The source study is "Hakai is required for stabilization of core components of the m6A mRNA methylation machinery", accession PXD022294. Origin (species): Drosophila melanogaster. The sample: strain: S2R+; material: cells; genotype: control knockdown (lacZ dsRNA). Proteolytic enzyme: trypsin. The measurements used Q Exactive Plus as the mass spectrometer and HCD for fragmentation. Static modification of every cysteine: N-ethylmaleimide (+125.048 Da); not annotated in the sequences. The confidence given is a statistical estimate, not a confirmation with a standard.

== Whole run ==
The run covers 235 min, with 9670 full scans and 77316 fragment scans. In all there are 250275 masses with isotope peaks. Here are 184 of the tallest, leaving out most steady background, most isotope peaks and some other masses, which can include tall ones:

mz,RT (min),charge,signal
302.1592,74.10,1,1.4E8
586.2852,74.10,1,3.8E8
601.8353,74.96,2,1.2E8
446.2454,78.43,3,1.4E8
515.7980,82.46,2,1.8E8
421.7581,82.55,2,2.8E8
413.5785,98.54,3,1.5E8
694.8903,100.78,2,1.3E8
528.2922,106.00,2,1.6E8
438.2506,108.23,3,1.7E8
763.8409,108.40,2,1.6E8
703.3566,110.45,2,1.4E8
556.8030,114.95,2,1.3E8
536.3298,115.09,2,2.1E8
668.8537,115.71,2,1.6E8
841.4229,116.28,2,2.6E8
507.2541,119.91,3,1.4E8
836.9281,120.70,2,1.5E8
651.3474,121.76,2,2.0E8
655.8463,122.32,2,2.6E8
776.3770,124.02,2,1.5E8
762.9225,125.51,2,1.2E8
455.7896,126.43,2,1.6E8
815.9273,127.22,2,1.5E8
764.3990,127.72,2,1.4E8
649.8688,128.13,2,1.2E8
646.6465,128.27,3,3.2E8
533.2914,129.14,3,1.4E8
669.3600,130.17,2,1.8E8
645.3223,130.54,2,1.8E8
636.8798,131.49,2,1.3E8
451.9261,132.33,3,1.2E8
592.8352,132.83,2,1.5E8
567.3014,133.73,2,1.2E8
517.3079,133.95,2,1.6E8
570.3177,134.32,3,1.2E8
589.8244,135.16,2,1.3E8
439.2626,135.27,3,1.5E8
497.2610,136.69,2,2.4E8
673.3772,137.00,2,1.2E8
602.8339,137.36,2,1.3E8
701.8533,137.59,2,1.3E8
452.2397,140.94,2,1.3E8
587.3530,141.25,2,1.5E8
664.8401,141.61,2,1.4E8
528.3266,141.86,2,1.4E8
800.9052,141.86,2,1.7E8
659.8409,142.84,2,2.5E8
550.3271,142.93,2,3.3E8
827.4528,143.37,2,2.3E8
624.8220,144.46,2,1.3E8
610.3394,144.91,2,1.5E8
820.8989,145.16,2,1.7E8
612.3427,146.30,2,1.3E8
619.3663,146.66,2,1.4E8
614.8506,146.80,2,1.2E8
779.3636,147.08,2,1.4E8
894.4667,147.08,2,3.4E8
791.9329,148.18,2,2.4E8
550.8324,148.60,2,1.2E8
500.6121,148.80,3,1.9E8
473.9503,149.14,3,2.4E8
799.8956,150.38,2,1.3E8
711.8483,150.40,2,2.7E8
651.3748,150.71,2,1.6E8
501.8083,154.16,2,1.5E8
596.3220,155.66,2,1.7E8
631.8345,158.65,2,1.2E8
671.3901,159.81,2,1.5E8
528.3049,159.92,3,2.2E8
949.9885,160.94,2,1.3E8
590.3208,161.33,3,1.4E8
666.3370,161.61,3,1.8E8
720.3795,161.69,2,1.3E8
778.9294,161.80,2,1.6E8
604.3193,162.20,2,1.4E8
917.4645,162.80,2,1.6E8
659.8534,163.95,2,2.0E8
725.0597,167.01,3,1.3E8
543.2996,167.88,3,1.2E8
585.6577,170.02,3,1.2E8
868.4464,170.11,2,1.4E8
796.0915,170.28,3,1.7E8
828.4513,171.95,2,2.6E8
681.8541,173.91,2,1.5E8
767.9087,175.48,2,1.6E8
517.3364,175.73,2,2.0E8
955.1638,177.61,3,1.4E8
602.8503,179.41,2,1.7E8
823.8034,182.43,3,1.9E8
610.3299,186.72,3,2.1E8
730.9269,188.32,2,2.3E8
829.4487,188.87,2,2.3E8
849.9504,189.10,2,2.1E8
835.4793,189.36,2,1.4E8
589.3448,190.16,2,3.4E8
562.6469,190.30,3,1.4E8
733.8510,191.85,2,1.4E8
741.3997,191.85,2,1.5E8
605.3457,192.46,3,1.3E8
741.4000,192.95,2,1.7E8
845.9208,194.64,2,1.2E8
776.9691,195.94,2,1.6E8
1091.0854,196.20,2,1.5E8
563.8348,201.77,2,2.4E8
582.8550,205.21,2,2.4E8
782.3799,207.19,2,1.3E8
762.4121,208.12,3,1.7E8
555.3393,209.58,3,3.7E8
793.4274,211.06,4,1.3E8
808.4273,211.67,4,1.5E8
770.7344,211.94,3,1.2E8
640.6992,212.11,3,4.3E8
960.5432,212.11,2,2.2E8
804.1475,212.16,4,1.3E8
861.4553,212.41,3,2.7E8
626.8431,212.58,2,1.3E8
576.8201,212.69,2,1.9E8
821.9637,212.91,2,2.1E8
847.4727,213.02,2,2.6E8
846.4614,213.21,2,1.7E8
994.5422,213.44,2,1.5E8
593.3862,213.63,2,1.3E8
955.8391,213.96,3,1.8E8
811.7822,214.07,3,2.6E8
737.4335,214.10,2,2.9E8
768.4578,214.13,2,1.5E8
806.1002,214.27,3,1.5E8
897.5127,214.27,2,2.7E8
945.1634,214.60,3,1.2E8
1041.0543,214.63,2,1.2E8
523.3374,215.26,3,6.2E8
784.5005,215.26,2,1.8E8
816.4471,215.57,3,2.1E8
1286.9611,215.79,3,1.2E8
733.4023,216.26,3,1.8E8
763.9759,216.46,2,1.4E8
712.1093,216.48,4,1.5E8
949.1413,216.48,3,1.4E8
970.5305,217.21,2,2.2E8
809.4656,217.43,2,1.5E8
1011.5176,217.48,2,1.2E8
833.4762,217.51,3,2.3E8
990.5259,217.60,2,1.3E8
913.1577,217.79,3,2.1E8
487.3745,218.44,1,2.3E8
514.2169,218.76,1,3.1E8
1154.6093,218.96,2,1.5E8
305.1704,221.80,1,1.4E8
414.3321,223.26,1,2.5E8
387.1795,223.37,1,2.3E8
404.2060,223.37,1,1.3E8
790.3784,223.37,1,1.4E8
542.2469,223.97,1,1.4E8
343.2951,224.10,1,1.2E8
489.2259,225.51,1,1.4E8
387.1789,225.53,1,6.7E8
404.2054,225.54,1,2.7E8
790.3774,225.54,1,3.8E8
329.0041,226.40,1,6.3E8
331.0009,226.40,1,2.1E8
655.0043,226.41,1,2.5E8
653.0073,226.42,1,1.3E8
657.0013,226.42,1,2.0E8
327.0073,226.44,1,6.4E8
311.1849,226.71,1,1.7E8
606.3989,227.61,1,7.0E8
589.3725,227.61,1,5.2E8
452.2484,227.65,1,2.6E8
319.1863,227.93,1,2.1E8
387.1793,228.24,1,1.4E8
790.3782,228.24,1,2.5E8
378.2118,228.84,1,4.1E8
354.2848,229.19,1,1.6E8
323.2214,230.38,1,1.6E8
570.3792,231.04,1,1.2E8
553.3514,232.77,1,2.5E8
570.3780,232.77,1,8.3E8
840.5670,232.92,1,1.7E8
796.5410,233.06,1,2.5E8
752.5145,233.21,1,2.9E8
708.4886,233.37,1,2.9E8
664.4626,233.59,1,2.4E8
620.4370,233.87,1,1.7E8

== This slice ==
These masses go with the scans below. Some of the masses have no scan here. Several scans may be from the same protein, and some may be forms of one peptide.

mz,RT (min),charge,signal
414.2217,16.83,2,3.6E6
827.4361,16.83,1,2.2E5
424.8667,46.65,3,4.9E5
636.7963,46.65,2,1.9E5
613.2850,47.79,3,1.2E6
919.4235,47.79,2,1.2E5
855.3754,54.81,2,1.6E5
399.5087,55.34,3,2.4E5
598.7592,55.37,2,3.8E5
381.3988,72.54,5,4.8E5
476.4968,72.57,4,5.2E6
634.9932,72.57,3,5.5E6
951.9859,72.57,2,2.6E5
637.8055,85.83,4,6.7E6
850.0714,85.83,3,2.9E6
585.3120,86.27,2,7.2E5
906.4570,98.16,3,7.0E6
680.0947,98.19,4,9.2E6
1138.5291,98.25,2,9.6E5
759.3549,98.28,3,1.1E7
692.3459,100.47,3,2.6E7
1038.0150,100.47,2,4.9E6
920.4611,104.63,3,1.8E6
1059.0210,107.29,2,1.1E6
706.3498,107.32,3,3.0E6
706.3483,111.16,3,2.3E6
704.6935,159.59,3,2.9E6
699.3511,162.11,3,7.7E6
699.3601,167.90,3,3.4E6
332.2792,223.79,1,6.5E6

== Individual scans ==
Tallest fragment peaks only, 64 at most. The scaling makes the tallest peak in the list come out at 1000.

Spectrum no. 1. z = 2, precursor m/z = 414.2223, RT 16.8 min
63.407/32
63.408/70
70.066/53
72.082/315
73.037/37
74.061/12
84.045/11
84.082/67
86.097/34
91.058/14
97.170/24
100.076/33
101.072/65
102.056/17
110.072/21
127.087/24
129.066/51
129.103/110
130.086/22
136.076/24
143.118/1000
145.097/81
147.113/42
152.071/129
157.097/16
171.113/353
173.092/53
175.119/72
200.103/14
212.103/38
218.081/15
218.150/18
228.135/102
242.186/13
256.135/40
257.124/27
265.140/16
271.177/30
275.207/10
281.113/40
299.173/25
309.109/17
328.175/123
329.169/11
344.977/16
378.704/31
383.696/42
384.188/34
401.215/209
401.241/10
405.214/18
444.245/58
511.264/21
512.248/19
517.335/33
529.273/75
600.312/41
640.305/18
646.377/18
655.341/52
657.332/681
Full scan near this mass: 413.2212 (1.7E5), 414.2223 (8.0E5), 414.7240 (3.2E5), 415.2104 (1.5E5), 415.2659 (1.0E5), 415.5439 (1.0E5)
Explained peaks: 70.066 is imm P, 72.082 is imm V, 84.045 is imm E-H2O, 101.072 is imm Q, 102.056 is imm E, 129.066 is internal GA, 129.103 is internal VG-CO, 143.118 is a2+, 157.097 is internal VG, 171.113 is b2+, 175.119 is y1+, 200.103 is internal AQ, 228.135 is b3+, 256.135 is y4-H2O++, 257.124 is internal GAQ, 265.140 is y4++, 271.177 is a4+, 299.173 is b4+, 329.169 is y6++, 378.704 is y7++, 384.188 is y3-NH3+, 401.215 is y3+, 405.214 is precursor-H2O++, 511.264 is y4-H2O+, 512.248 is y4-NH3+, 529.273 is y4+, 600.312 is y5+, 640.305 is y6-NH3+, 657.332 is y6+
Peptide call: AVGAQPER
Match confidence: 99%
Protein: Protein DEK (Dek, Q8T0D3)

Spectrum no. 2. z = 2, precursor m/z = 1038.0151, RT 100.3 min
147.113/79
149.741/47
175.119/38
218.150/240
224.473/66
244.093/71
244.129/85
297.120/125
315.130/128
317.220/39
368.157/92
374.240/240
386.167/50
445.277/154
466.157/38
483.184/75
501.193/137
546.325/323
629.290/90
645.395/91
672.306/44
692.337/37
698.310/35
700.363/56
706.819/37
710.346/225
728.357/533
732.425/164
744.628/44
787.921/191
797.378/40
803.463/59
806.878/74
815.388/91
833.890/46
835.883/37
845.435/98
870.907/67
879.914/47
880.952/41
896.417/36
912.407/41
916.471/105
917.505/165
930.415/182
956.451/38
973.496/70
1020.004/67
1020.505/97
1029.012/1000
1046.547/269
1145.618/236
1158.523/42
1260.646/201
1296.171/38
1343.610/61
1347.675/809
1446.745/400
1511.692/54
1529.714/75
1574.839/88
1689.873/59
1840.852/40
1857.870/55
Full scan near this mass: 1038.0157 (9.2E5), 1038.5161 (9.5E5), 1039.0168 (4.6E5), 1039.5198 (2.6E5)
Explained peaks: 147.113 is y1+, 218.150 is y2+, 244.093 is b2+, 244.129 is internal DK, 297.120 is b3-H2O+, 315.130 is b3+, 317.220 is y3+, 368.157 is b4-H2O+, 374.240 is y4+, 386.167 is b4+, 445.277 is y5+, 483.184 is b5-H2O+, 501.193 is b5+, 546.325 is y6+, 629.290 is b6+, 645.395 is y7+, 672.306 is b13++, 700.363 is a7+, 706.819 is b14-H2O++, 710.346 is b7-H2O+, 728.357 is b7+, 732.425 is y8+, 787.921 is y16++, 797.378 is b8-H2O+, 803.463 is y9+, 806.878 is b16-H2O++, 815.388 is b8+, 845.435 is y17++, 870.907 is b18-H2O++, 879.914 is b18++, 880.952 is y18++, 912.407 is b9-H2O+, 916.471 is y19++, 917.505 is y10+, 930.415 is b9+, 956.451 is b20-NH3++, 973.496 is y20++, 1029.012 is precursor-H2O++, 1046.547 is y11+, 1145.618 is y12+, 1158.523 is b11+, 1260.646 is y13+, 1343.610 is b13+, 1347.675 is y14+, 1446.745 is y15+, 1511.692 is b15-H2O+, 1529.714 is b15+, 1574.839 is y16+, 1689.873 is y17+, 1840.852 is b19-NH3+, 1857.870 is b19+
Peptide call: ENAADKVSDVENASVTAGVAK
Match confidence: 99%
Protein: Protein DEK (Dek, Q8T0D3)

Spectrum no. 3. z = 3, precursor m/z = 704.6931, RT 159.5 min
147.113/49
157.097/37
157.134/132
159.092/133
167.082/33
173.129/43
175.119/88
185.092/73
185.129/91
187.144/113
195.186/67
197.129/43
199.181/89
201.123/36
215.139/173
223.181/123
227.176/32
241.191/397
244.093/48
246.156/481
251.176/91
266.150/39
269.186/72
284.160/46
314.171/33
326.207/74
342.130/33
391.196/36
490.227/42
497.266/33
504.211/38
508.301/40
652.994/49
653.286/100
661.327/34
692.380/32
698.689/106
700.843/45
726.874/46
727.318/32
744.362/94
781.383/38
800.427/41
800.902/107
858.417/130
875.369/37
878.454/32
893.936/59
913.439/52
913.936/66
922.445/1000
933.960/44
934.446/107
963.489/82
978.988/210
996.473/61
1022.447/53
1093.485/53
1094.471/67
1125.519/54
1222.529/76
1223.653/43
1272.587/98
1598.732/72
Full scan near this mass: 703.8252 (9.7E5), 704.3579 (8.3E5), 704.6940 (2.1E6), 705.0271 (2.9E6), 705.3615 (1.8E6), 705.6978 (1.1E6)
Explained peaks: 173.129 is internal LS-CO, 175.119 is y1+, 201.123 is internal LS, 241.191 is a2+, 244.093 is internal GAD, 246.156 is y2+, 251.176 is b2-H2O+, 269.186 is b2+, 326.207 is b3+, 391.196 is y6++, 490.227 is y4+, 652.994 is y17+++, 653.286 is y5+, 698.689 is precursor-H2O+++, 700.843 is y11++, 744.362 is y12++, 781.383 is y6+, 800.902 is y13++, 858.417 is y14++, 893.936 is y15++, 913.439 is y16-H2O++, 913.936 is y16-NH3++, 922.445 is y16++, 933.960 is b16++, 978.988 is y17++, 996.473 is y8+, 1125.519 is y9+, 1272.587 is y10+
Peptide call: [Acetyl]-LLGADLSKFETNKYEDAR
Match confidence: 80%
Protein: tRNA (cytosine(34)-C(5))-methyltransferase (Nsun2, Q9W4M9), if the peptide is right

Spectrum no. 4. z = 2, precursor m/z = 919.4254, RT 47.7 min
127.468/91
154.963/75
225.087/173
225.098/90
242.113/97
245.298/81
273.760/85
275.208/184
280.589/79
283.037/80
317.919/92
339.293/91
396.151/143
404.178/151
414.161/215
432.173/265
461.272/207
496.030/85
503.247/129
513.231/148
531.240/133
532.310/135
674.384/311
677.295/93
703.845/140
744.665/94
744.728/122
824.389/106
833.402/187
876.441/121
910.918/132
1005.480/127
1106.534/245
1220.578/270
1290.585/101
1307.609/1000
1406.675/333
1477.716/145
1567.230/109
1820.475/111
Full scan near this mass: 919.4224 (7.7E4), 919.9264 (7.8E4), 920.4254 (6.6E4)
Explained peaks: 275.208 is y2+, 404.178 is a5+, 414.161 is b5-H2O+, 432.173 is b5+, 461.272 is y4+, 503.247 is y10++, 513.231 is b6-H2O+, 531.240 is b6+, 532.310 is y5+, 674.384 is y7+, 703.845 is y14++, 824.389 is y17-H2O++, 833.402 is y17++, 876.441 is y9+, 910.918 is precursor-NH3++, 1005.480 is y10+, 1106.534 is y11+, 1220.578 is y12+, 1290.585 is y13-NH3+, 1307.609 is y13+, 1406.675 is y14+, 1477.716 is y15+
Peptide call: GDSTAVSNTESDAAAADKK
Match confidence: 99%
Protein: Protein DEK (Dek, Q8T0D3)

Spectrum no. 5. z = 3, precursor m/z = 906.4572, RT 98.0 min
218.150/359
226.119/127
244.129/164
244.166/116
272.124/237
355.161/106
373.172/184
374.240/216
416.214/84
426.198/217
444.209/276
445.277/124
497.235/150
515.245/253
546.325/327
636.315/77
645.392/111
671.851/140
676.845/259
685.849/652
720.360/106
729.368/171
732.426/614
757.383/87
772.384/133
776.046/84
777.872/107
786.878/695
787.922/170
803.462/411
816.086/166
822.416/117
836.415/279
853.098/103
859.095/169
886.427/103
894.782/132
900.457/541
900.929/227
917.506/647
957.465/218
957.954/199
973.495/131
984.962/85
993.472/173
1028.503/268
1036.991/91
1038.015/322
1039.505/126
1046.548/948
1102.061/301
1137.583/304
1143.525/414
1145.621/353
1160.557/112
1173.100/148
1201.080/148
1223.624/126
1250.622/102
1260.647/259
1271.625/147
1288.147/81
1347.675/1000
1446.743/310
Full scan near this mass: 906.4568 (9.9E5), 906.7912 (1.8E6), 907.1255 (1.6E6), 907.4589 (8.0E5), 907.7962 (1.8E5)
Against scan 2, this peptide measures about 642.33 Da heavier. The peaks in common include that scan's y10+, y11+, y12+, y13+, y14+, y15+, y16++ and y20++. Moved by the same mass: that scan's b2+ to 886.427 (b9+ here), b3+ to 957.465 (b10+ here), b4+ to 1028.503 (b11+ here), b5+ to 1143.525 (b12+ here), b6+ to 1271.625 (b13+ here).
Explained peaks: 218.150 is y2+, 244.129 is a3+, 272.124 is b3+, 355.161 is b4-H2O+, 373.172 is b4+, 374.240 is y4+, 416.214 is a5+, 426.198 is b5-H2O+, 444.209 is b5+, 445.277 is y5+, 497.235 is b6-H2O+, 515.245 is b6+, 546.325 is y6+, 636.315 is b13++, 645.392 is y7+, 676.845 is b14-H2O++, 685.849 is b14++, 720.360 is b15-H2O++, 729.368 is b15++, 732.426 is y8+, 772.384 is b8+, 777.872 is b16-H2O++, 786.878 is b16++, 787.922 is y16++, 803.462 is y9+, 816.086 is y25+++, 836.415 is b17++, 859.095 is y26+++, 886.427 is b9+, 900.457 is precursor-H2O+++, 900.929 is b18++, 917.506 is y10+, 957.465 is b10+, 957.954 is b19++, 973.495 is y20++, 984.962 is b20-NH3++, 993.472 is b20++, 1028.503 is b11+, 1036.991 is b21++, 1038.015 is y21++, 1046.548 is y11+, 1102.061 is y22++, 1137.583 is y23++, 1143.525 is b12+, 1145.621 is y12+, 1173.100 is y24++, 1201.080 is b25++, 1223.624 is y25++, 1250.622 is b26++, 1260.647 is y13+, 1271.625 is b13+, 1288.147 is y26++, 1347.675 is y14+, 1446.743 is y15+
Peptide call: AAETAAKENAADKVSDVENASVTAGVAK
Match confidence: 99%
Protein: Protein DEK (Dek, Q8T0D3)

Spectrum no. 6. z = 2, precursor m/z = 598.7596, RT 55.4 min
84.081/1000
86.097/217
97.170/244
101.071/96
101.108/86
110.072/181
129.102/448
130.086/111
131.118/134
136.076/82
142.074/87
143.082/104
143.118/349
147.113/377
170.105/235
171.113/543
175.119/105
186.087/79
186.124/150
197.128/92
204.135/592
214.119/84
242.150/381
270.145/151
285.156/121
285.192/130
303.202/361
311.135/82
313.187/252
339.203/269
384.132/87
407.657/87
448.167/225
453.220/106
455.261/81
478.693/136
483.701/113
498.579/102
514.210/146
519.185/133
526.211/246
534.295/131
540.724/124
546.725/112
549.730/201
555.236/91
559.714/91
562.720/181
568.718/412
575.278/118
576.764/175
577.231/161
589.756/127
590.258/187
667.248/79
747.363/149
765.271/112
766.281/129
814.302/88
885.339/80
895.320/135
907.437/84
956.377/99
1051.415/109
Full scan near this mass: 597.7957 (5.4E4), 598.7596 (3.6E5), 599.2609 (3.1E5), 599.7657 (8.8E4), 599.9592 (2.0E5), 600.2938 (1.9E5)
Explained peaks: 84.081 is imm K-NH3, 101.108 is imm K, 129.102 is y1-H2O+, 130.086 is y1-NH3+, 143.118 is a2+, 147.113 is y1+, 171.113 is b2+, 186.124 is y2-H2O+, 204.135 is y2+, 214.119 is internal AAA, 242.150 is b3+, 285.156 is internal AAAA, 285.192 is y3-H2O+, 303.202 is y3+, 313.187 is b4+, 455.261 is b6+, 589.756 is precursor-H2O++, 765.271 is b9+
Peptide call: VAAAAAADAEVGK with an iron(III) ion in place of three protons (+52.911 Da); the site is not settled
Match confidence: 90%
Protein: tRNA (cytosine(34)-C(5))-methyltransferase (Nsun2, Q9W4M9)

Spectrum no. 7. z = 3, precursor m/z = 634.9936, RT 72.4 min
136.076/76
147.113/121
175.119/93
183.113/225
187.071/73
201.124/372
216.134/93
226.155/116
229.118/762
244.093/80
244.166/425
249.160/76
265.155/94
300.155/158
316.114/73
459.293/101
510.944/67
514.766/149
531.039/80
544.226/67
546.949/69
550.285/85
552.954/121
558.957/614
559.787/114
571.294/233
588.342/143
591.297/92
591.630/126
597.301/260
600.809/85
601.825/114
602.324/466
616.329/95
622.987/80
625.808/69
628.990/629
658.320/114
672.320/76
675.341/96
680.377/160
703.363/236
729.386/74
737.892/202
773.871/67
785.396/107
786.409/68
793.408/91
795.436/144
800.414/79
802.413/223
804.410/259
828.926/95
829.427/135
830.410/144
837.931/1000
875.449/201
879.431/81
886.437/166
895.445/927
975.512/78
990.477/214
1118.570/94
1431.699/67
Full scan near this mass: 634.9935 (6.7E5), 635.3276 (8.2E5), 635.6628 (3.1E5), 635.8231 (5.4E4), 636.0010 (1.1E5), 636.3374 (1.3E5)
Explained peaks: 147.113 is y1+, 187.071 is internal DA, 201.124 is a2+, 216.134 is internal SK, 226.155 is y2-H2O+, 229.118 is b2+, 244.166 is y2+, 300.155 is b3+, 316.114 is internal DAE, 459.293 is y4+, 514.766 is b9++, 544.226 is b5+, 550.285 is b10++, 558.957 is y15+++, 559.787 is y10++, 597.301 is y16+++, 600.809 is b11++, 616.329 is y11++, 628.990 is precursor-H2O+++, 658.320 is b12++, 672.320 is b6+, 680.377 is y12++, 703.363 is y6+, 737.892 is y13++, 793.408 is y14-H2O++, 802.413 is y14++, 804.410 is y7+, 828.926 is y15-H2O++, 829.427 is y15-H2O++ isotope, 830.410 is b15++, 837.931 is y15++, 875.449 is y8+, 886.437 is y16-H2O++, 895.445 is y16++, 990.477 is y9+, 1118.570 is y10+
Peptide call: LDAEDKIKDATDESKPK
Match confidence: 99%
Protein: Protein DEK (Dek, Q8T0D3)

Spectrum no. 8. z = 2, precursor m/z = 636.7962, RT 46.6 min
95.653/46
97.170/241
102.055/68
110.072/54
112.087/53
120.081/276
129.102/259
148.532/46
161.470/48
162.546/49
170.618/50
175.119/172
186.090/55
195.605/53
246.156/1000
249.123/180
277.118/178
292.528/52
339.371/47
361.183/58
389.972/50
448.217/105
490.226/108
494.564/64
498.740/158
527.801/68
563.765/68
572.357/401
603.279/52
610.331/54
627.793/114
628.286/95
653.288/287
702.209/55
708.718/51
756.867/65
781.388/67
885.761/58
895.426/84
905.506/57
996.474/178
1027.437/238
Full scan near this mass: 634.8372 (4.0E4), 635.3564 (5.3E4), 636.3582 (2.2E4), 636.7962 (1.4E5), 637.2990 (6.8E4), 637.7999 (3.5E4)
Explained peaks: 102.055 is imm E, 112.087 is imm R-NH3, 120.081 is imm F, 175.119 is y1+, 246.156 is y2+, 249.123 is a2+, 277.118 is b2+, 361.183 is y3+, 448.217 is y7++, 490.226 is y4+, 498.740 is y8++, 603.279 is b5-NH3+, 627.793 is precursor-H2O++, 628.286 is precursor-NH3++, 653.288 is y5+, 781.388 is y6+, 895.426 is y7+, 996.474 is y8+, 1027.437 is b8+
Peptide call: FETNKYEDAR
Match confidence: 99%
Protein: tRNA (cytosine(34)-C(5))-methyltransferase (Nsun2, Q9W4M9)

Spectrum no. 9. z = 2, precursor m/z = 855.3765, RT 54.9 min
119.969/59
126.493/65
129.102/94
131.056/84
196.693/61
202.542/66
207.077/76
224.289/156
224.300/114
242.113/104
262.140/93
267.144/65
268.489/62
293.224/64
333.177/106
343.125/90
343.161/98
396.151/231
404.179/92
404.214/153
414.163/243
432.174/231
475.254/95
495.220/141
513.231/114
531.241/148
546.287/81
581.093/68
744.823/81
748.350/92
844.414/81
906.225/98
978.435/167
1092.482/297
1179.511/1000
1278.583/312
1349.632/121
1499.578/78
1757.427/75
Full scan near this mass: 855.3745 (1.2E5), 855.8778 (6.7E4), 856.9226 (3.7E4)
Against scan 4, this peptide measures about 128.10 Da lighter. Shared peaks include scan 4's b5+ and b6+. Shifted by that mass: that scan's y4+ to 333.177 (y3+ here), y5+ to 404.214 (y4+ here), y7+ to 546.287 (y6+ here), y9+ to 748.350 (y8+ here), y11+ to 978.435 (y10+ here).
Explained peaks: 129.102 is y1-H2O+, 262.140 is y2+, 333.177 is y3+, 343.125 is b4-H2O+, 404.179 is a5+, 404.214 is y4+, 414.163 is b5-H2O+, 432.174 is b5+, 475.254 is y5+, 513.231 is b6-H2O+, 531.241 is b6+, 546.287 is y6+, 748.350 is y8+, 978.435 is y10+, 1092.482 is y11+, 1179.511 is y12+, 1278.583 is y13+, 1349.632 is y14+
Peptide call: GDSTAVSNTESDAAAADK
Match confidence: 99%
Protein: Protein DEK (Dek, Q8T0D3)

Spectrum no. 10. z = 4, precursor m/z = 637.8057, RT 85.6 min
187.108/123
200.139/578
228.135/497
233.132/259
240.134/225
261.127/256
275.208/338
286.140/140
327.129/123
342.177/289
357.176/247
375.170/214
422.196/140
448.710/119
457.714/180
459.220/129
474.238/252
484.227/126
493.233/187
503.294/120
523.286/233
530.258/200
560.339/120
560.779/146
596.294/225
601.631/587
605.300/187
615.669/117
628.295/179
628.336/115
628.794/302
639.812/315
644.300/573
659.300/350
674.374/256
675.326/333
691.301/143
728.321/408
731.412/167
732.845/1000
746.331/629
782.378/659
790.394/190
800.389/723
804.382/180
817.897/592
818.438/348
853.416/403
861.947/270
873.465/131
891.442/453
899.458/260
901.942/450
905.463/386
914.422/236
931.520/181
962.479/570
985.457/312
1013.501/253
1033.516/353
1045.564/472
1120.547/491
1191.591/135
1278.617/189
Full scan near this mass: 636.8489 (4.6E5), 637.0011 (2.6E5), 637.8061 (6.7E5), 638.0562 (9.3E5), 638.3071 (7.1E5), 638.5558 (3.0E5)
Explained peaks: 187.108 is y3-NH3++, 240.134 is internal PAA, 275.208 is y2+, 286.140 is internal AVD, 357.176 is internal AAVD, 422.196 is b9++, 448.710 is b10-H2O++, 457.714 is b10++, 459.220 is b5+, 484.227 is b11-H2O++, 493.233 is b11++, 530.258 is b6+, 560.339 is y5+, 560.779 is y11++, 596.294 is y12++, 601.631 is y19+++, 639.812 is y13++, 659.300 is b7+, 675.326 is y14++, 728.321 is b8-H2O+, 732.845 is y15++, 746.331 is b8+, 782.378 is y16++, 790.394 is y7+, 817.897 is y17++, 853.416 is y18++, 891.442 is y8+, 901.942 is y19++, 914.422 is b10+, 962.479 is y9+, 985.457 is b11+, 1033.516 is y10+, 1120.547 is y11+, 1191.591 is y12+, 1278.617 is y13+
Peptide call: GSKDAAESPAAVDASASAATDDVADKK
Match confidence: 99%
Protein: Protein DEK (Dek, Q8T0D3)

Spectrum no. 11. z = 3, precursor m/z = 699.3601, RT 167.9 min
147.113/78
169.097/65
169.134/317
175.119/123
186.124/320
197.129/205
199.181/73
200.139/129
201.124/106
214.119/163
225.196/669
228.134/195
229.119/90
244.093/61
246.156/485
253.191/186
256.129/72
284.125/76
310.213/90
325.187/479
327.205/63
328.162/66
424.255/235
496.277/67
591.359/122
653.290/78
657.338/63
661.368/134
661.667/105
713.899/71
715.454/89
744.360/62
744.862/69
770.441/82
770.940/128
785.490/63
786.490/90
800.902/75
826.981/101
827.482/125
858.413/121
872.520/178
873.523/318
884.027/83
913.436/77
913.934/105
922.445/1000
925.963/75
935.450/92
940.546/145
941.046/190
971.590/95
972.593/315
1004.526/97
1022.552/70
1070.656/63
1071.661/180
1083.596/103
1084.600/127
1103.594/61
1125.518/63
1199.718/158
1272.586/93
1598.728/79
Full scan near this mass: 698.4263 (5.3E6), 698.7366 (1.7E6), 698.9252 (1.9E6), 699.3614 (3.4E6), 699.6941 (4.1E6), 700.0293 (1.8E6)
Relative to scan 8, the neutral mass is about 823.48 Da heavier. The peaks in common include that scan's y1+, y2+ and y5+.
Explained peaks: 175.119 is y1+, 225.196 is a2+, 244.093 is internal GAD, 246.156 is y2+, 253.191 is b2+, 310.213 is b3+, 496.277 is b5+, 653.290 is y5+, 744.360 is y12++, 744.862 is y12++ isotope, 800.902 is y13++, 858.413 is y14++, 913.436 is y16-H2O++, 913.934 is y16-NH3++, 922.445 is y16++, 925.963 is b16++, 1125.518 is y9+, 1272.586 is y10+
Peptide call: [Delta:H(2)C(2)]-LLGADLSKFETNKYEDAR
Match confidence: 65%
Protein: tRNA (cytosine(34)-C(5))-methyltransferase (Nsun2, Q9W4M9), if the peptide is right

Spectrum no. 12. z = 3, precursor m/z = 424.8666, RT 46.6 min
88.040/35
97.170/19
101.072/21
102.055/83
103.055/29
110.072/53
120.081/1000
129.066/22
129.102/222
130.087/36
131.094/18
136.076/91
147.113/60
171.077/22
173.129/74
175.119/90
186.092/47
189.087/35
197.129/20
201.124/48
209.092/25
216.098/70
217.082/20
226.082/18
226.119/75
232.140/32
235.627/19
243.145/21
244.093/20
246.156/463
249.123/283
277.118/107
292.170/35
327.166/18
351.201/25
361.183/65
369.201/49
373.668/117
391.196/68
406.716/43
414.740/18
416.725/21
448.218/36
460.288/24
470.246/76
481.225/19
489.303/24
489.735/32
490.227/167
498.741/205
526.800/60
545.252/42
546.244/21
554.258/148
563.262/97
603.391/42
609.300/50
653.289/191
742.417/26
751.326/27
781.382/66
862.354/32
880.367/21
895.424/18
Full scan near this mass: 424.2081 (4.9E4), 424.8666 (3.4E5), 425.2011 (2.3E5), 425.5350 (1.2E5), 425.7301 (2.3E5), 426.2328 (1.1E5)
Same neutral mass as scan 8, at another charge and at about the same time. Recurring here: that scan's y2+, y3+, y4+, y5+, y6+, y7+, y7++ and y8++.
Explained peaks: 88.040 is imm D, 102.055 is imm E, 120.081 is imm F, 136.076 is imm Y, 175.119 is y1+, 216.098 is internal TN, 243.145 is internal NK, 246.156 is y2+, 249.123 is a2+, 277.118 is b2+, 361.183 is y3+, 391.196 is y6++, 448.218 is y7++, 489.735 is y8-H2O++, 490.227 is y4+, 498.741 is y8++, 554.258 is y9-H2O++, 563.262 is y9++, 653.289 is y5+, 781.382 is y6+, 895.424 is y7+
Peptide call: FETNKYEDAR
Match confidence: 99%
Protein: tRNA (cytosine(34)-C(5))-methyltransferase (Nsun2, Q9W4M9)

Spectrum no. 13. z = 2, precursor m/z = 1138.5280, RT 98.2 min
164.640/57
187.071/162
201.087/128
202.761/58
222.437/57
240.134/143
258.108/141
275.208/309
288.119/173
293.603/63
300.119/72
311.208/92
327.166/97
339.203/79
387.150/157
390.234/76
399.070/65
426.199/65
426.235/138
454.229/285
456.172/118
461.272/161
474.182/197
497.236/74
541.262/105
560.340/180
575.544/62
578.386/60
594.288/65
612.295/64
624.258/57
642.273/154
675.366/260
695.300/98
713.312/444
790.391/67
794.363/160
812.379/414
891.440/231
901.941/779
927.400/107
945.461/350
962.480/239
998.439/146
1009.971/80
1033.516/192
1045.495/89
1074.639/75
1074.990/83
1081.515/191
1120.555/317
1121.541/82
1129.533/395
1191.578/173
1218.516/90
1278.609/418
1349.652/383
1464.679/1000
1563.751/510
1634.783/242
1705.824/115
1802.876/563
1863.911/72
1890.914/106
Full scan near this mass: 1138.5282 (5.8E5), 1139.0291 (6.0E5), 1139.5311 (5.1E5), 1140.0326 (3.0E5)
Compared with scan 10, the neutral mass is about 272.15 Da lighter. The peaks in common include that scan's y7+, y8+, y9+, y10+, y11+, y12+, y13+ and y19++. Shifted by that mass: scan 10's b5+ to 187.071 (b2+ here), b6+ to 258.108 (b3+ here), b7+ to 387.150 (b4+ here), b8+ to 474.182 (b5+ here), b10+ to 642.273 (b7+ here).
Explained peaks: 187.071 is b2+, 201.087 is internal AE, 240.134 is internal PAA, 258.108 is b3+, 275.208 is y2+, 288.119 is internal AES, 327.166 is internal SPAA, 339.203 is internal PAAV, 387.150 is b4+, 390.234 is y3+, 454.229 is internal PAAVD, 456.172 is b5-H2O+, 461.272 is y4+, 474.182 is b5+, 560.340 is y5+, 624.258 is b7-H2O+, 642.273 is b7+, 675.366 is y6+, 695.300 is b8-H2O+, 713.312 is b8+, 790.391 is y7+, 794.363 is b9-H2O+, 812.379 is b9+, 891.440 is y8+, 901.941 is y19++, 927.400 is b10+, 945.461 is y20++, 962.480 is y9+, 998.439 is b11+, 1009.971 is y21++, 1033.516 is y10+, 1045.495 is y22++, 1120.555 is y11+, 1129.533 is precursor-H2O++, 1191.578 is y12+, 1278.609 is y13+, 1349.652 is y14+, 1464.679 is y15+, 1563.751 is y16+, 1634.783 is y17+, 1705.824 is y18+, 1802.876 is y19+
Peptide call: DAAESPAAVDASASAATDDVADKK
Match confidence: 99%
Protein: Protein DEK (Dek, Q8T0D3)

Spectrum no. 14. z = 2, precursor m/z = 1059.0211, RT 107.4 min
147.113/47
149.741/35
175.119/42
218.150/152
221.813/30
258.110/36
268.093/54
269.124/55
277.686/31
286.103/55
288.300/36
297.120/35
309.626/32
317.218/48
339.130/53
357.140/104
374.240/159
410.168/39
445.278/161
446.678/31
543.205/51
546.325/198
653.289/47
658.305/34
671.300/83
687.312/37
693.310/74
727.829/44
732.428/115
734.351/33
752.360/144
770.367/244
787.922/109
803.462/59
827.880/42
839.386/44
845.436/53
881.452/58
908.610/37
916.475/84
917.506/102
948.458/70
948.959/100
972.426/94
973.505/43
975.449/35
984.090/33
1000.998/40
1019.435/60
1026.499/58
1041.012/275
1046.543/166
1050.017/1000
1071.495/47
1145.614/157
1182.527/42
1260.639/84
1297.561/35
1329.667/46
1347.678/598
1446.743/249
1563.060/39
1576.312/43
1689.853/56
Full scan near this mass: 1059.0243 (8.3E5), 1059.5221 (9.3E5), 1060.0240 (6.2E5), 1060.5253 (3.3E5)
Compared with scan 2, this peptide measures about 42.01 Da heavier. Recurring here: scan 2's y12+, y13+, y14+, y15+, y16++, y17+, y17++ and y19++. Moved by the same mass: scan 2's b2+ to 286.103, b3+ to 357.140, b5+ to 543.205, b6+ to 671.300, b7+ to 770.367.
Explained peaks: 147.113 is y1+, 218.150 is y2+, 258.110 is a2+, 268.093 is b2-H2O+, 286.103 is b2+, 317.218 is y3+, 339.130 is b3-H2O+, 357.140 is b3+, 374.240 is y4+, 410.168 is b4-H2O+, 445.278 is y5+, 543.205 is b5+, 546.325 is y6+, 653.289 is b6-H2O+, 671.300 is b6+, 693.310 is b13++, 727.829 is b14-H2O++, 732.428 is y8+, 752.360 is b7-H2O+, 770.367 is b7+, 787.922 is y16++, 803.462 is y9+, 827.880 is b16-H2O++, 839.386 is b8-H2O+, 845.436 is y17++, 916.475 is y19++, 917.506 is y10+, 972.426 is b9+, 1046.543 is y11+, 1050.017 is precursor-H2O++, 1071.495 is b10+, 1145.614 is y12+, 1182.527 is b11-H2O+, 1260.639 is y13+, 1297.561 is b12-NH3+, 1329.667 is y14-H2O+, 1347.678 is y14+, 1446.743 is y15+, 1689.853 is y17+
Peptide call: [Acetyl]-ENAADKVSDVENASVTAGVAK
Match confidence: 75%
Protein: Protein DEK (Dek, Q8T0D3), if the peptide is right

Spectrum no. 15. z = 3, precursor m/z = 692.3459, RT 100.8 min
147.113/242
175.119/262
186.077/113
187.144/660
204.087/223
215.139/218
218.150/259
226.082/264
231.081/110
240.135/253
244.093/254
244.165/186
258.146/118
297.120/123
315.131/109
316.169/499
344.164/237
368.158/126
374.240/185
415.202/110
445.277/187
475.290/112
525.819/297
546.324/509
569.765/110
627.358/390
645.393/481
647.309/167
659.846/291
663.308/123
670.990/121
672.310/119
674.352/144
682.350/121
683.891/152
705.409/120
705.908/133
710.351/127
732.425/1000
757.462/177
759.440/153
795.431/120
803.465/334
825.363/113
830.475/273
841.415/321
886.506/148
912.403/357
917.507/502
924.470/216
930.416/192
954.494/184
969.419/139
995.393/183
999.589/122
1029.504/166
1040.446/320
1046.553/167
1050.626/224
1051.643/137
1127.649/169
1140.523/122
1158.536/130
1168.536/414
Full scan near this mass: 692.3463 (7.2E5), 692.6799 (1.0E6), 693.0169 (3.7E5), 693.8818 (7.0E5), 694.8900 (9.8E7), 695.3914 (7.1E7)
The same neutral mass as scan 2, in a different charge state and at about the same time. Shared peaks include scan 2's y4+, y5+, y6+, y7+, y8+, y9+, y10+ and y11+.
Explained peaks: 147.113 is y1+, 218.150 is y2+, 226.082 is b2-H2O+, 240.135 is internal ASV-H2O, 244.093 is b2+, 258.146 is internal ASV, 297.120 is b3-H2O+, 315.131 is b3+, 368.158 is b4-H2O+, 374.240 is y4+, 445.277 is y5+, 546.324 is y6+, 645.393 is y7+, 663.308 is b13-H2O++, 672.310 is b13++, 710.351 is b7-H2O+, 732.425 is y8+, 803.465 is y9+, 912.403 is b9-H2O+, 917.507 is y10+, 930.416 is b9+, 1046.553 is y11+, 1140.523 is b11-H2O+, 1158.536 is b11+
Peptide call: ENAADKVSDVENASVTAGVAK
Match confidence: 99%
Protein: Protein DEK (Dek, Q8T0D3)

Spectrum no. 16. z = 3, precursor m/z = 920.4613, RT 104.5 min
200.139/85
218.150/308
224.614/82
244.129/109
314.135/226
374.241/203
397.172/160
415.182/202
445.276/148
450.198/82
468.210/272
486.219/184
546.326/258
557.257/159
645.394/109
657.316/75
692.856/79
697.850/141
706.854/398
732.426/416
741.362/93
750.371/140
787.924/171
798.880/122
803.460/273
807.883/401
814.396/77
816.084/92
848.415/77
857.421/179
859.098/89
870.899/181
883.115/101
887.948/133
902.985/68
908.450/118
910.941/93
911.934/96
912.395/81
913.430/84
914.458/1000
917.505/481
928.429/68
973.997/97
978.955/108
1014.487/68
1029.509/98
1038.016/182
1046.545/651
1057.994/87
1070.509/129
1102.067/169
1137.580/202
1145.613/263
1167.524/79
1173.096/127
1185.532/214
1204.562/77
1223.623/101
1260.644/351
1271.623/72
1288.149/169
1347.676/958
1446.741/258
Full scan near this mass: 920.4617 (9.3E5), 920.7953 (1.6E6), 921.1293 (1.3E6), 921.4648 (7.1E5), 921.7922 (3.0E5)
Relative to scan 5, the neutral mass is about 42.01 Da heavier. Recurring here: scan 5's y21++, y22++, y23++, y24++, y25++, y25+++, y26++ and y26+++. Shifted by that mass: that scan's b3+ to 314.135, b4+ to 415.182, b5+ to 486.219, b6+ to 557.257, b8+ to 814.396.
Explained peaks: 200.139 is y2-H2O+, 218.150 is y2+, 244.129 is internal DK, 314.135 is b3+, 374.241 is y4+, 397.172 is b4-H2O+, 415.182 is b4+, 445.276 is y5+, 468.210 is b5-H2O+, 486.219 is b5+, 546.326 is y6+, 557.257 is b6+, 645.394 is y7+, 657.316 is b13++, 697.850 is b14-H2O++, 706.854 is b14++, 732.426 is y8+, 741.362 is b15-H2O++, 750.371 is b15++, 787.924 is y16++, 798.880 is b16-H2O++, 803.460 is y9+, 807.883 is b16++, 814.396 is b8+, 816.084 is y25+++, 848.415 is b17-H2O++, 857.421 is b17++, 859.098 is y26+++, 913.430 is b18-NH3++, 914.458 is precursor-H2O+++, 917.505 is y10+, 928.429 is b9+, 978.955 is b19++, 1014.487 is b20++, 1038.016 is y21++, 1046.545 is y11+, 1057.994 is b21++, 1070.509 is b11+, 1102.067 is y22++, 1137.580 is y23++, 1145.613 is y12+, 1167.524 is b12-H2O+, 1173.096 is y24++, 1185.532 is b12+, 1223.623 is y25++, 1260.644 is y13+, 1271.623 is b26++, 1288.149 is y26++, 1347.676 is y14+, 1446.741 is y15+
Peptide call: [Acetyl]-AAETAAKENAADKVSDVENASVTAGVAK
Match confidence: 85%
Protein: Protein DEK (Dek, Q8T0D3)

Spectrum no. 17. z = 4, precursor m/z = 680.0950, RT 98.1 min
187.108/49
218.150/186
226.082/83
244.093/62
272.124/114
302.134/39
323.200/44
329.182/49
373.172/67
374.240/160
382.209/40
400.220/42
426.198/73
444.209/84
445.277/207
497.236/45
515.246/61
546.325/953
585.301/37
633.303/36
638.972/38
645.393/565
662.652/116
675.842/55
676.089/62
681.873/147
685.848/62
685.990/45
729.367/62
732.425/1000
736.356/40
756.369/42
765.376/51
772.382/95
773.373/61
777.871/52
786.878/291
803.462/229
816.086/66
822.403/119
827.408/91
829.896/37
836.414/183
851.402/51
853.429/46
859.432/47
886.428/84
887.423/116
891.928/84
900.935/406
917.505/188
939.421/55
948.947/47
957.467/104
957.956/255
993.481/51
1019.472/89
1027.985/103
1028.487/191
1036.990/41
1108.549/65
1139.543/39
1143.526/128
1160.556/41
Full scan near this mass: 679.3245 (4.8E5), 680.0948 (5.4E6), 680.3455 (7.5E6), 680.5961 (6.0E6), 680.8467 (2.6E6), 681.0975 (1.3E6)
Same neutral mass as scan 5, at another charge and at about the same time. Recurring here: that scan's y4+, y5+, y6+, y7+, y8+, y9+, y10+ and y25+++.
Explained peaks: 187.108 is internal VS, 218.150 is y2+, 226.082 is internal EN-H2O, 244.093 is internal EN, 272.124 is b3+, 302.134 is internal AET, 323.200 is y7++, 329.182 is internal AKE, 373.172 is b4+, 374.240 is y4+, 400.220 is internal AAKE, 426.198 is b5-H2O+, 444.209 is b5+, 445.277 is y5+, 497.236 is b6-H2O+, 515.246 is b6+, 546.325 is y6+, 638.972 is b19+++, 645.393 is y7+, 662.652 is b20+++, 675.842 is precursor-NH3++++, 676.089 is precursor-NH3++++ isotope, 685.848 is b14++, 729.367 is b15++, 732.425 is y8+, 772.382 is b8+, 777.871 is b16-H2O++, 786.878 is b16++, 803.462 is y9+, 816.086 is y25+++, 827.408 is b17-H2O++, 836.414 is b17++, 886.428 is b9+, 891.928 is b18-H2O++, 900.935 is b18++, 917.505 is y10+, 948.947 is b19-H2O++, 957.467 is b10+, 957.956 is b19++, 993.481 is b20++, 1027.985 is b21-H2O++, 1028.487 is b21-H2O++ isotope, 1036.990 is b21++, 1143.526 is b12+
Peptide call: AAETAAKENAADKVSDVENASVTAGVAK
Match confidence: 99%
Protein: Protein DEK (Dek, Q8T0D3)

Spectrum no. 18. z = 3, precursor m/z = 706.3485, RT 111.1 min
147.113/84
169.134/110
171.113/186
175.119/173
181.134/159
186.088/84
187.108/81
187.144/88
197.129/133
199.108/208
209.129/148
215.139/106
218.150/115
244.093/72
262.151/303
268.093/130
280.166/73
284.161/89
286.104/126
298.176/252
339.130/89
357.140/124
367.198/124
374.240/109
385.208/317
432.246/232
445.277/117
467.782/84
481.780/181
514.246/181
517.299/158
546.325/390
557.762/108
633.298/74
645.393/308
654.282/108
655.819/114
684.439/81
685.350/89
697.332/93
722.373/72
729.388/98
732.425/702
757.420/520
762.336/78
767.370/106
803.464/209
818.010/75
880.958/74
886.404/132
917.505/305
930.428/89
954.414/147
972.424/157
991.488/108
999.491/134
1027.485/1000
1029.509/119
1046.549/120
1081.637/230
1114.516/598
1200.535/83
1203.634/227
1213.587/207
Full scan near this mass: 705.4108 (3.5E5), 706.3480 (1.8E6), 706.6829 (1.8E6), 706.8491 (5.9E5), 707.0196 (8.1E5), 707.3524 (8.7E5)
Relative to scan 15, this peptide measures about 42.01 Da heavier. Shared peaks include scan 15's y4+, y5+, y6+, y7+, y8+, y9+, y10+ and y11+. Moved by the same mass: scan 15's b2+ to 286.104, b3+ to 357.140, b9+ to 972.424, b11+ to 1200.535.
Explained peaks: 147.113 is y1+, 218.150 is y2+, 268.093 is b2-H2O+, 286.104 is b2+, 339.130 is b3-H2O+, 357.140 is b3+, 374.240 is y4+, 445.277 is y5+, 546.325 is y6+, 645.393 is y7+, 732.425 is y8+, 803.464 is y9+, 880.958 is y18++, 917.505 is y10+, 954.414 is b9-H2O+, 972.424 is b9+, 1046.549 is y11+, 1200.535 is b11+
Peptide call: [Acetyl]-ENAADKVSDVENASVTAGVAK
Match confidence: 80%
Protein: Protein DEK (Dek, Q8T0D3), if the peptide is right

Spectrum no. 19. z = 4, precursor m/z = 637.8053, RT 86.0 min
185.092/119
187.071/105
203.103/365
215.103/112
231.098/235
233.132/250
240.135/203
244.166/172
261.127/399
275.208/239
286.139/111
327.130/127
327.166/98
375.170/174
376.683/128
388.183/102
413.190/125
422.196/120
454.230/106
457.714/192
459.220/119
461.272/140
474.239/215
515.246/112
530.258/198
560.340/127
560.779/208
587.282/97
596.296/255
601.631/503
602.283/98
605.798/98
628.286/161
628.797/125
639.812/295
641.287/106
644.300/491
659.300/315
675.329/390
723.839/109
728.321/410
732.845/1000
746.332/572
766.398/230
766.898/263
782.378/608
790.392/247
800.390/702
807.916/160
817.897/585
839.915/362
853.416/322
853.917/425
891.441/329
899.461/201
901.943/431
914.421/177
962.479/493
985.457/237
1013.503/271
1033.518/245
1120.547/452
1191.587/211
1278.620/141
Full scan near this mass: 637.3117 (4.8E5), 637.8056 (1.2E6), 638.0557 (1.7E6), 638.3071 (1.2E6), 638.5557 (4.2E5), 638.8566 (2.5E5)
The same precursor as scan 10 and at about the same time. Shared peaks include scan 10's y13++, y14++, y15++, y16++, y17++, y18++, y19++ and y19+++.
Explained peaks: 185.092 is internal SP, 187.071 is internal DA, 215.103 is internal VD, 240.135 is internal PAA, 275.208 is y2+, 286.139 is internal AVD, 327.166 is internal SPAA, 388.183 is b4+, 413.190 is b9-H2O++, 422.196 is b9++, 454.230 is internal PAAVD, 457.714 is b10++, 459.220 is b5+, 461.272 is y4+, 530.258 is b6+, 560.340 is y5+, 560.779 is y11++, 596.296 is y12++, 601.631 is y19+++, 639.812 is y13++, 641.287 is b7-H2O+, 659.300 is b7+, 675.329 is y14++, 723.839 is y15-H2O++, 728.321 is b8-H2O+, 732.845 is y15++, 746.332 is b8+, 782.378 is y16++, 790.392 is y7+, 817.897 is y17++, 853.416 is y18++, 853.917 is y18++ isotope, 891.441 is y8+, 901.943 is y19++, 914.421 is b10+, 962.479 is y9+, 985.457 is b11+, 1033.518 is y10+, 1120.547 is y11+, 1191.587 is y12+, 1278.620 is y13+
Peptide call: GSKDAAESPAAVDASASAATDDVADKK
Match confidence: 99%
Protein: Protein DEK (Dek, Q8T0D3)

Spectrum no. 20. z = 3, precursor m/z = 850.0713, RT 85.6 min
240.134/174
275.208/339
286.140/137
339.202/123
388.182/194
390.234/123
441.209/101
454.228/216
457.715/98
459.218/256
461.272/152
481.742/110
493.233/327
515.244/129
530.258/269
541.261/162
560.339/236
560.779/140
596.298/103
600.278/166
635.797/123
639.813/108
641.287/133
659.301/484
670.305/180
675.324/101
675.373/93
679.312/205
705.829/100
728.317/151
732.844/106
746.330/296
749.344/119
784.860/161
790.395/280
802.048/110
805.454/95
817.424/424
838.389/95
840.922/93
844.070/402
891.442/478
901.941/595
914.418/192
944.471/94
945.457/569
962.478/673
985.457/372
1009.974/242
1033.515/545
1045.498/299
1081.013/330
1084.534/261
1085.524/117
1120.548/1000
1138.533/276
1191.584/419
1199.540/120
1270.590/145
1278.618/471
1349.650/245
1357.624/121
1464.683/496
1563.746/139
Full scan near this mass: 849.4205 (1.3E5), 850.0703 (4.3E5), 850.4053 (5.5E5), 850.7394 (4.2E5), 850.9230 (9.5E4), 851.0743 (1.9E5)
Same neutral mass as scan 19, in a different charge state and at about the same time. Recurring here: scan 19's y11++, y12+, y12++, y13+, y13++, y14++, y15++ and y19++.
Explained peaks: 240.134 is internal PAA, 275.208 is y2+, 286.140 is internal AVD, 339.202 is internal PAAV, 388.182 is b4+, 390.234 is y3+, 441.209 is b5-H2O+, 454.228 is internal PAAVD, 457.715 is b10++, 459.218 is b5+, 461.272 is y4+, 481.742 is y9++, 493.233 is b11++, 530.258 is b6+, 560.339 is y5+, 560.779 is y11++, 596.298 is y12++, 600.278 is b13++, 635.797 is b14++, 639.813 is y13++, 641.287 is b7-H2O+, 659.301 is b7+, 670.305 is b15-H2O++, 675.324 is y14++, 675.373 is y6+, 679.312 is b15++, 705.829 is b16-H2O++, 728.317 is b8-H2O+, 732.844 is y15++, 746.330 is b8+, 749.344 is b17-H2O++, 784.860 is b18-H2O++, 790.395 is y7+, 802.048 is y25+++, 844.070 is precursor-H2O+++, 891.442 is y8+, 901.941 is y19++, 914.418 is b10+, 944.471 is y9-H2O+, 945.457 is y20++, 962.478 is y9+, 985.457 is b11+, 1009.974 is y21++, 1033.515 is y10+, 1045.498 is y22++, 1081.013 is y23++, 1084.534 is b12+, 1120.548 is y11+, 1138.533 is y24++, 1191.584 is y12+, 1199.540 is b13+, 1270.590 is b14+, 1278.618 is y13+, 1349.650 is y14+, 1357.624 is b15+, 1464.683 is y15+, 1563.746 is y16+
Peptide call: GSKDAAESPAAVDASASAATDDVADKK
Match confidence: 99%
Protein: Protein DEK (Dek, Q8T0D3)

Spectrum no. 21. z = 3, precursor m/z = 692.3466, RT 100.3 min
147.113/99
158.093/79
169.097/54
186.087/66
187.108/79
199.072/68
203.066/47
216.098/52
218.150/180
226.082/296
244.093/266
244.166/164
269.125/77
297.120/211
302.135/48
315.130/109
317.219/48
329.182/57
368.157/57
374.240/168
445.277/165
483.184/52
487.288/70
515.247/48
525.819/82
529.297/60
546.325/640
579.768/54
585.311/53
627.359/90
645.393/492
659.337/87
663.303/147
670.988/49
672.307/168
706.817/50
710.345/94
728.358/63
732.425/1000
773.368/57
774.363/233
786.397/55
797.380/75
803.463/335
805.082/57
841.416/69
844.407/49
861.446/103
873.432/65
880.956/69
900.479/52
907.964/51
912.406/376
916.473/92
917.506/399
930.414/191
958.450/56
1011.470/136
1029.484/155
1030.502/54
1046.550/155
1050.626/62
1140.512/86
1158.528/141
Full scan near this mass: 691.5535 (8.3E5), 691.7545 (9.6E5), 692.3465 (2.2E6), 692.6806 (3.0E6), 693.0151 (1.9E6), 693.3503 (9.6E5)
Same precursor as scan 15 and at about the same time. Shared peaks include that scan's y4+, y5+, y6+, y7+, y8+, y9+, y10+ and y11+.
Explained peaks: 147.113 is y1+, 158.093 is internal NA-CO, 169.097 is internal VS-H2O, 186.087 is internal NA, 187.108 is internal VS, 203.066 is internal SD, 216.098 is a2+, 218.150 is y2+, 226.082 is b2-H2O+, 244.093 is b2+, 297.120 is b3-H2O+, 302.135 is internal VSD, 315.130 is b3+, 317.219 is y3+, 329.182 is internal VTAG, 368.157 is b4-H2O+, 374.240 is y4+, 445.277 is y5+, 483.184 is b5-H2O+, 515.247 is b10++, 529.297 is y6-NH3+, 546.325 is y6+, 579.768 is b11++, 645.393 is y7+, 663.303 is b13-H2O++, 672.307 is b13++, 706.817 is b14-H2O++, 710.345 is b7-H2O+, 728.358 is b7+, 732.425 is y8+, 797.380 is b8-H2O+, 803.463 is y9+, 880.956 is y18++, 900.479 is y10-NH3+, 907.964 is y19-NH3++, 912.406 is b9-H2O+, 916.473 is y19++, 917.506 is y10+, 930.414 is b9+, 1011.470 is b10-H2O+, 1029.484 is b10+, 1046.550 is y11+, 1140.512 is b11-H2O+, 1158.528 is b11+
Peptide call: ENAADKVSDVENASVTAGVAK
Match confidence: 99%
Protein: Protein DEK (Dek, Q8T0D3)

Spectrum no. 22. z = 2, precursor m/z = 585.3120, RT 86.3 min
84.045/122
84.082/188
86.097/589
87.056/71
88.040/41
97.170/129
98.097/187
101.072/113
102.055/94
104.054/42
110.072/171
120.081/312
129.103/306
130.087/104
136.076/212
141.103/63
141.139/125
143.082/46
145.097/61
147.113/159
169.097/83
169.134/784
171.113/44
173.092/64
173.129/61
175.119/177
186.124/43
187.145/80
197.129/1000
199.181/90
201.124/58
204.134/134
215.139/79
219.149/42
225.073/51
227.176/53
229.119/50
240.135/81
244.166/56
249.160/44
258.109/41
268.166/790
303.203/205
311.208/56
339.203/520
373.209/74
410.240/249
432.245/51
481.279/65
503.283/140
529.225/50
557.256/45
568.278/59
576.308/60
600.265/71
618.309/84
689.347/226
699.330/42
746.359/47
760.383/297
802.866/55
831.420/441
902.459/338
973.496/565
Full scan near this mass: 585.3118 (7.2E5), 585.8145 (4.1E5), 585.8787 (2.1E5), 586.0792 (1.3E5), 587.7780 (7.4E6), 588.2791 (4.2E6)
Relative to scan 6, the neutral mass is about 26.90 Da lighter. Shared peaks include that scan's y1+, y2+ and y3+.
Explained peaks: 84.045 is imm E-H2O, 84.082 is imm K-NH3, 88.040 is imm D, 98.097 is a1+, 102.055 is imm E, 129.103 is y1-H2O+, 130.087 is y1-NH3+, 143.082 is internal AA, 147.113 is y1+, 169.134 is a2+, 186.124 is y2-H2O+, 197.129 is b2+, 201.124 is internal EV-CO, 204.134 is y2+, 229.119 is internal EV, 258.109 is internal AAD, 268.166 is b3+, 303.203 is y3+, 311.208 is a4+, 339.203 is b4+, 410.240 is b5+, 432.245 is y4+, 481.279 is b6+, 503.283 is y5+, 576.308 is precursor-H2O++, 618.309 is y6+, 689.347 is y7+, 760.383 is y8+, 831.420 is y9+, 902.459 is y10+, 973.496 is y11+
Peptide call: [Delta:H(2)C(2)]-VAAAAAADAEVGK
Match confidence: 90%
Protein: tRNA (cytosine(34)-C(5))-methyltransferase (Nsun2, Q9W4M9)

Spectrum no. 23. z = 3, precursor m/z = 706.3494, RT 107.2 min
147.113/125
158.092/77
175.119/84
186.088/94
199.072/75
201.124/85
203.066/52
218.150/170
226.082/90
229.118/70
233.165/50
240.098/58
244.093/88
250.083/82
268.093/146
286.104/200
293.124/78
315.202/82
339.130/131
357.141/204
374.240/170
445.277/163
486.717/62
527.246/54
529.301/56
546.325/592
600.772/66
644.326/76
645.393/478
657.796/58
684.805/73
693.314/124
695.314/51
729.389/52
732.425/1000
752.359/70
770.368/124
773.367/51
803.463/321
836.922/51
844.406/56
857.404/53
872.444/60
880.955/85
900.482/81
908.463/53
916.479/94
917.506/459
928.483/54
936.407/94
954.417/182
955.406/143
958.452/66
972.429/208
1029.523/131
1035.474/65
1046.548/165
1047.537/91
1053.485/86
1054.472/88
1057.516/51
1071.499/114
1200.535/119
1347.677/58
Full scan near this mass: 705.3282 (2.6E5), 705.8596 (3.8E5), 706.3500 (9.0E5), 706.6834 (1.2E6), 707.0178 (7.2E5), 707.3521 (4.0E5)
Explained peaks: 147.113 is y1+, 158.092 is internal NA-CO, 186.088 is internal NA, 201.124 is y2-NH3+, 203.066 is internal SD, 218.150 is y2+, 226.082 is internal EN-H2O, 229.118 is internal VE, 244.093 is internal EN, 268.093 is b2-H2O+, 286.104 is b2+, 315.202 is internal KVS, 339.130 is b3-H2O+, 357.141 is b3+, 374.240 is y4+, 445.277 is y5+, 486.717 is b9++, 527.246 is b10-H2O++, 529.301 is y6-NH3+, 546.325 is y6+, 600.772 is b11++, 645.393 is y7+, 657.796 is b12++, 684.805 is b13-NH3++, 693.314 is b13++, 732.425 is y8+, 752.359 is b7-H2O+, 770.368 is b7+, 803.463 is y9+, 836.922 is y17-NH3++, 857.404 is b8+, 872.444 is y18-NH3++, 880.955 is y18++, 900.482 is y10-NH3+, 916.479 is y19++, 917.506 is y10+, 954.417 is b9-H2O+, 955.406 is b9-NH3+, 972.429 is b9+, 1029.523 is y11-NH3+, 1046.548 is y11+, 1053.485 is b10-H2O+, 1054.472 is b10-NH3+, 1071.499 is b10+, 1200.535 is b11+, 1347.677 is y14+
Peptide call: [Acetyl]-ENAADKVSDVENASVTAGVAK
Match confidence: 35%
Protein: Protein DEK (Dek, Q8T0D3), if the peptide is right

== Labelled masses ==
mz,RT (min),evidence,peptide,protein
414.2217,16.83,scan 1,AVGAQPER,Dek
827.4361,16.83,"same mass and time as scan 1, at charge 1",AVGAQPER,Dek
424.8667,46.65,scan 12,FETNKYEDAR,Nsun2
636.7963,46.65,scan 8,FETNKYEDAR,Nsun2
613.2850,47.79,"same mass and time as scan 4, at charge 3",GDSTAVSNTESDAAAADKK,Dek
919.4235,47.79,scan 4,GDSTAVSNTESDAAAADKK,Dek
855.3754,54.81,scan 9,GDSTAVSNTESDAAAADK,Dek
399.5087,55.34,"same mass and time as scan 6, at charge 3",VAAAAAADAEVGK with an iron(III) ion in place of three protons (+52.911 Da); the site is not settled,Nsun2
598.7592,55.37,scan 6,VAAAAAADAEVGK with an iron(III) ion in place of three protons (+52.911 Da); the site is not settled,Nsun2
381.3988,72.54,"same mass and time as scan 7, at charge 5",LDAEDKIKDATDESKPK,Dek
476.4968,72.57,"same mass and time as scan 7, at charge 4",LDAEDKIKDATDESKPK,Dek
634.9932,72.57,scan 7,LDAEDKIKDATDESKPK,Dek
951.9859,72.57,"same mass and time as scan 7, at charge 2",LDAEDKIKDATDESKPK,Dek
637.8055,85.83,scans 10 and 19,GSKDAAESPAAVDASASAATDDVADKK,Dek
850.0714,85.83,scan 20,GSKDAAESPAAVDASASAATDDVADKK,Dek
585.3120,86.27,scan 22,[Delta:H(2)C(2)]-VAAAAAADAEVGK,Nsun2
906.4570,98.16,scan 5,AAETAAKENAADKVSDVENASVTAGVAK,Dek
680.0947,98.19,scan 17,AAETAAKENAADKVSDVENASVTAGVAK,Dek
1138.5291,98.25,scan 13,DAAESPAAVDASASAATDDVADKK,Dek
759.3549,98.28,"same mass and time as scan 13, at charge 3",DAAESPAAVDASASAATDDVADKK,Dek
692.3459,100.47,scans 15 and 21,ENAADKVSDVENASVTAGVAK,Dek
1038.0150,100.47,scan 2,ENAADKVSDVENASVTAGVAK,Dek
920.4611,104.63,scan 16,[Acetyl]-AAETAAKENAADKVSDVENASVTAGVAK,Dek
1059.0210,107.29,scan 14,[Acetyl]-ENAADKVSDVENASVTAGVAK (uncertain),"Dek, if the peptide is right"
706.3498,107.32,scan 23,[Acetyl]-ENAADKVSDVENASVTAGVAK (only a guess),"Dek, if the peptide is right"
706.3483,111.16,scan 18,[Acetyl]-ENAADKVSDVENASVTAGVAK (uncertain),"Dek, if the peptide is right"
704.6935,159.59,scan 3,[Acetyl]-LLGADLSKFETNKYEDAR (uncertain),"Nsun2, if the peptide is right"
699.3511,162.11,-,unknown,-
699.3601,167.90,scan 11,[Delta:H(2)C(2)]-LLGADLSKFETNKYEDAR (uncertain),"Nsun2, if the peptide is right"
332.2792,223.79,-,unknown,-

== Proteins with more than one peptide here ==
- Scans 1, 2, 4, 5, 7, 9, 10, 13, 15, 16, 17, 19, 20 and 21: 8 peptides of Protein DEK (Dek, Q8T0D3). These scans cover residues 12-74, 77-95 and 150-166 of its 669 residues. Scans 14, 18 and 23 may belong here too.
- Scans 6, 8, 12 and 22: 2 peptides of tRNA (cytosine(34)-C(5))-methyltransferase (Nsun2, Q9W4M9). These scans cover residues 678-700 of its 746 residues. Scans 3 and 11 may belong here too.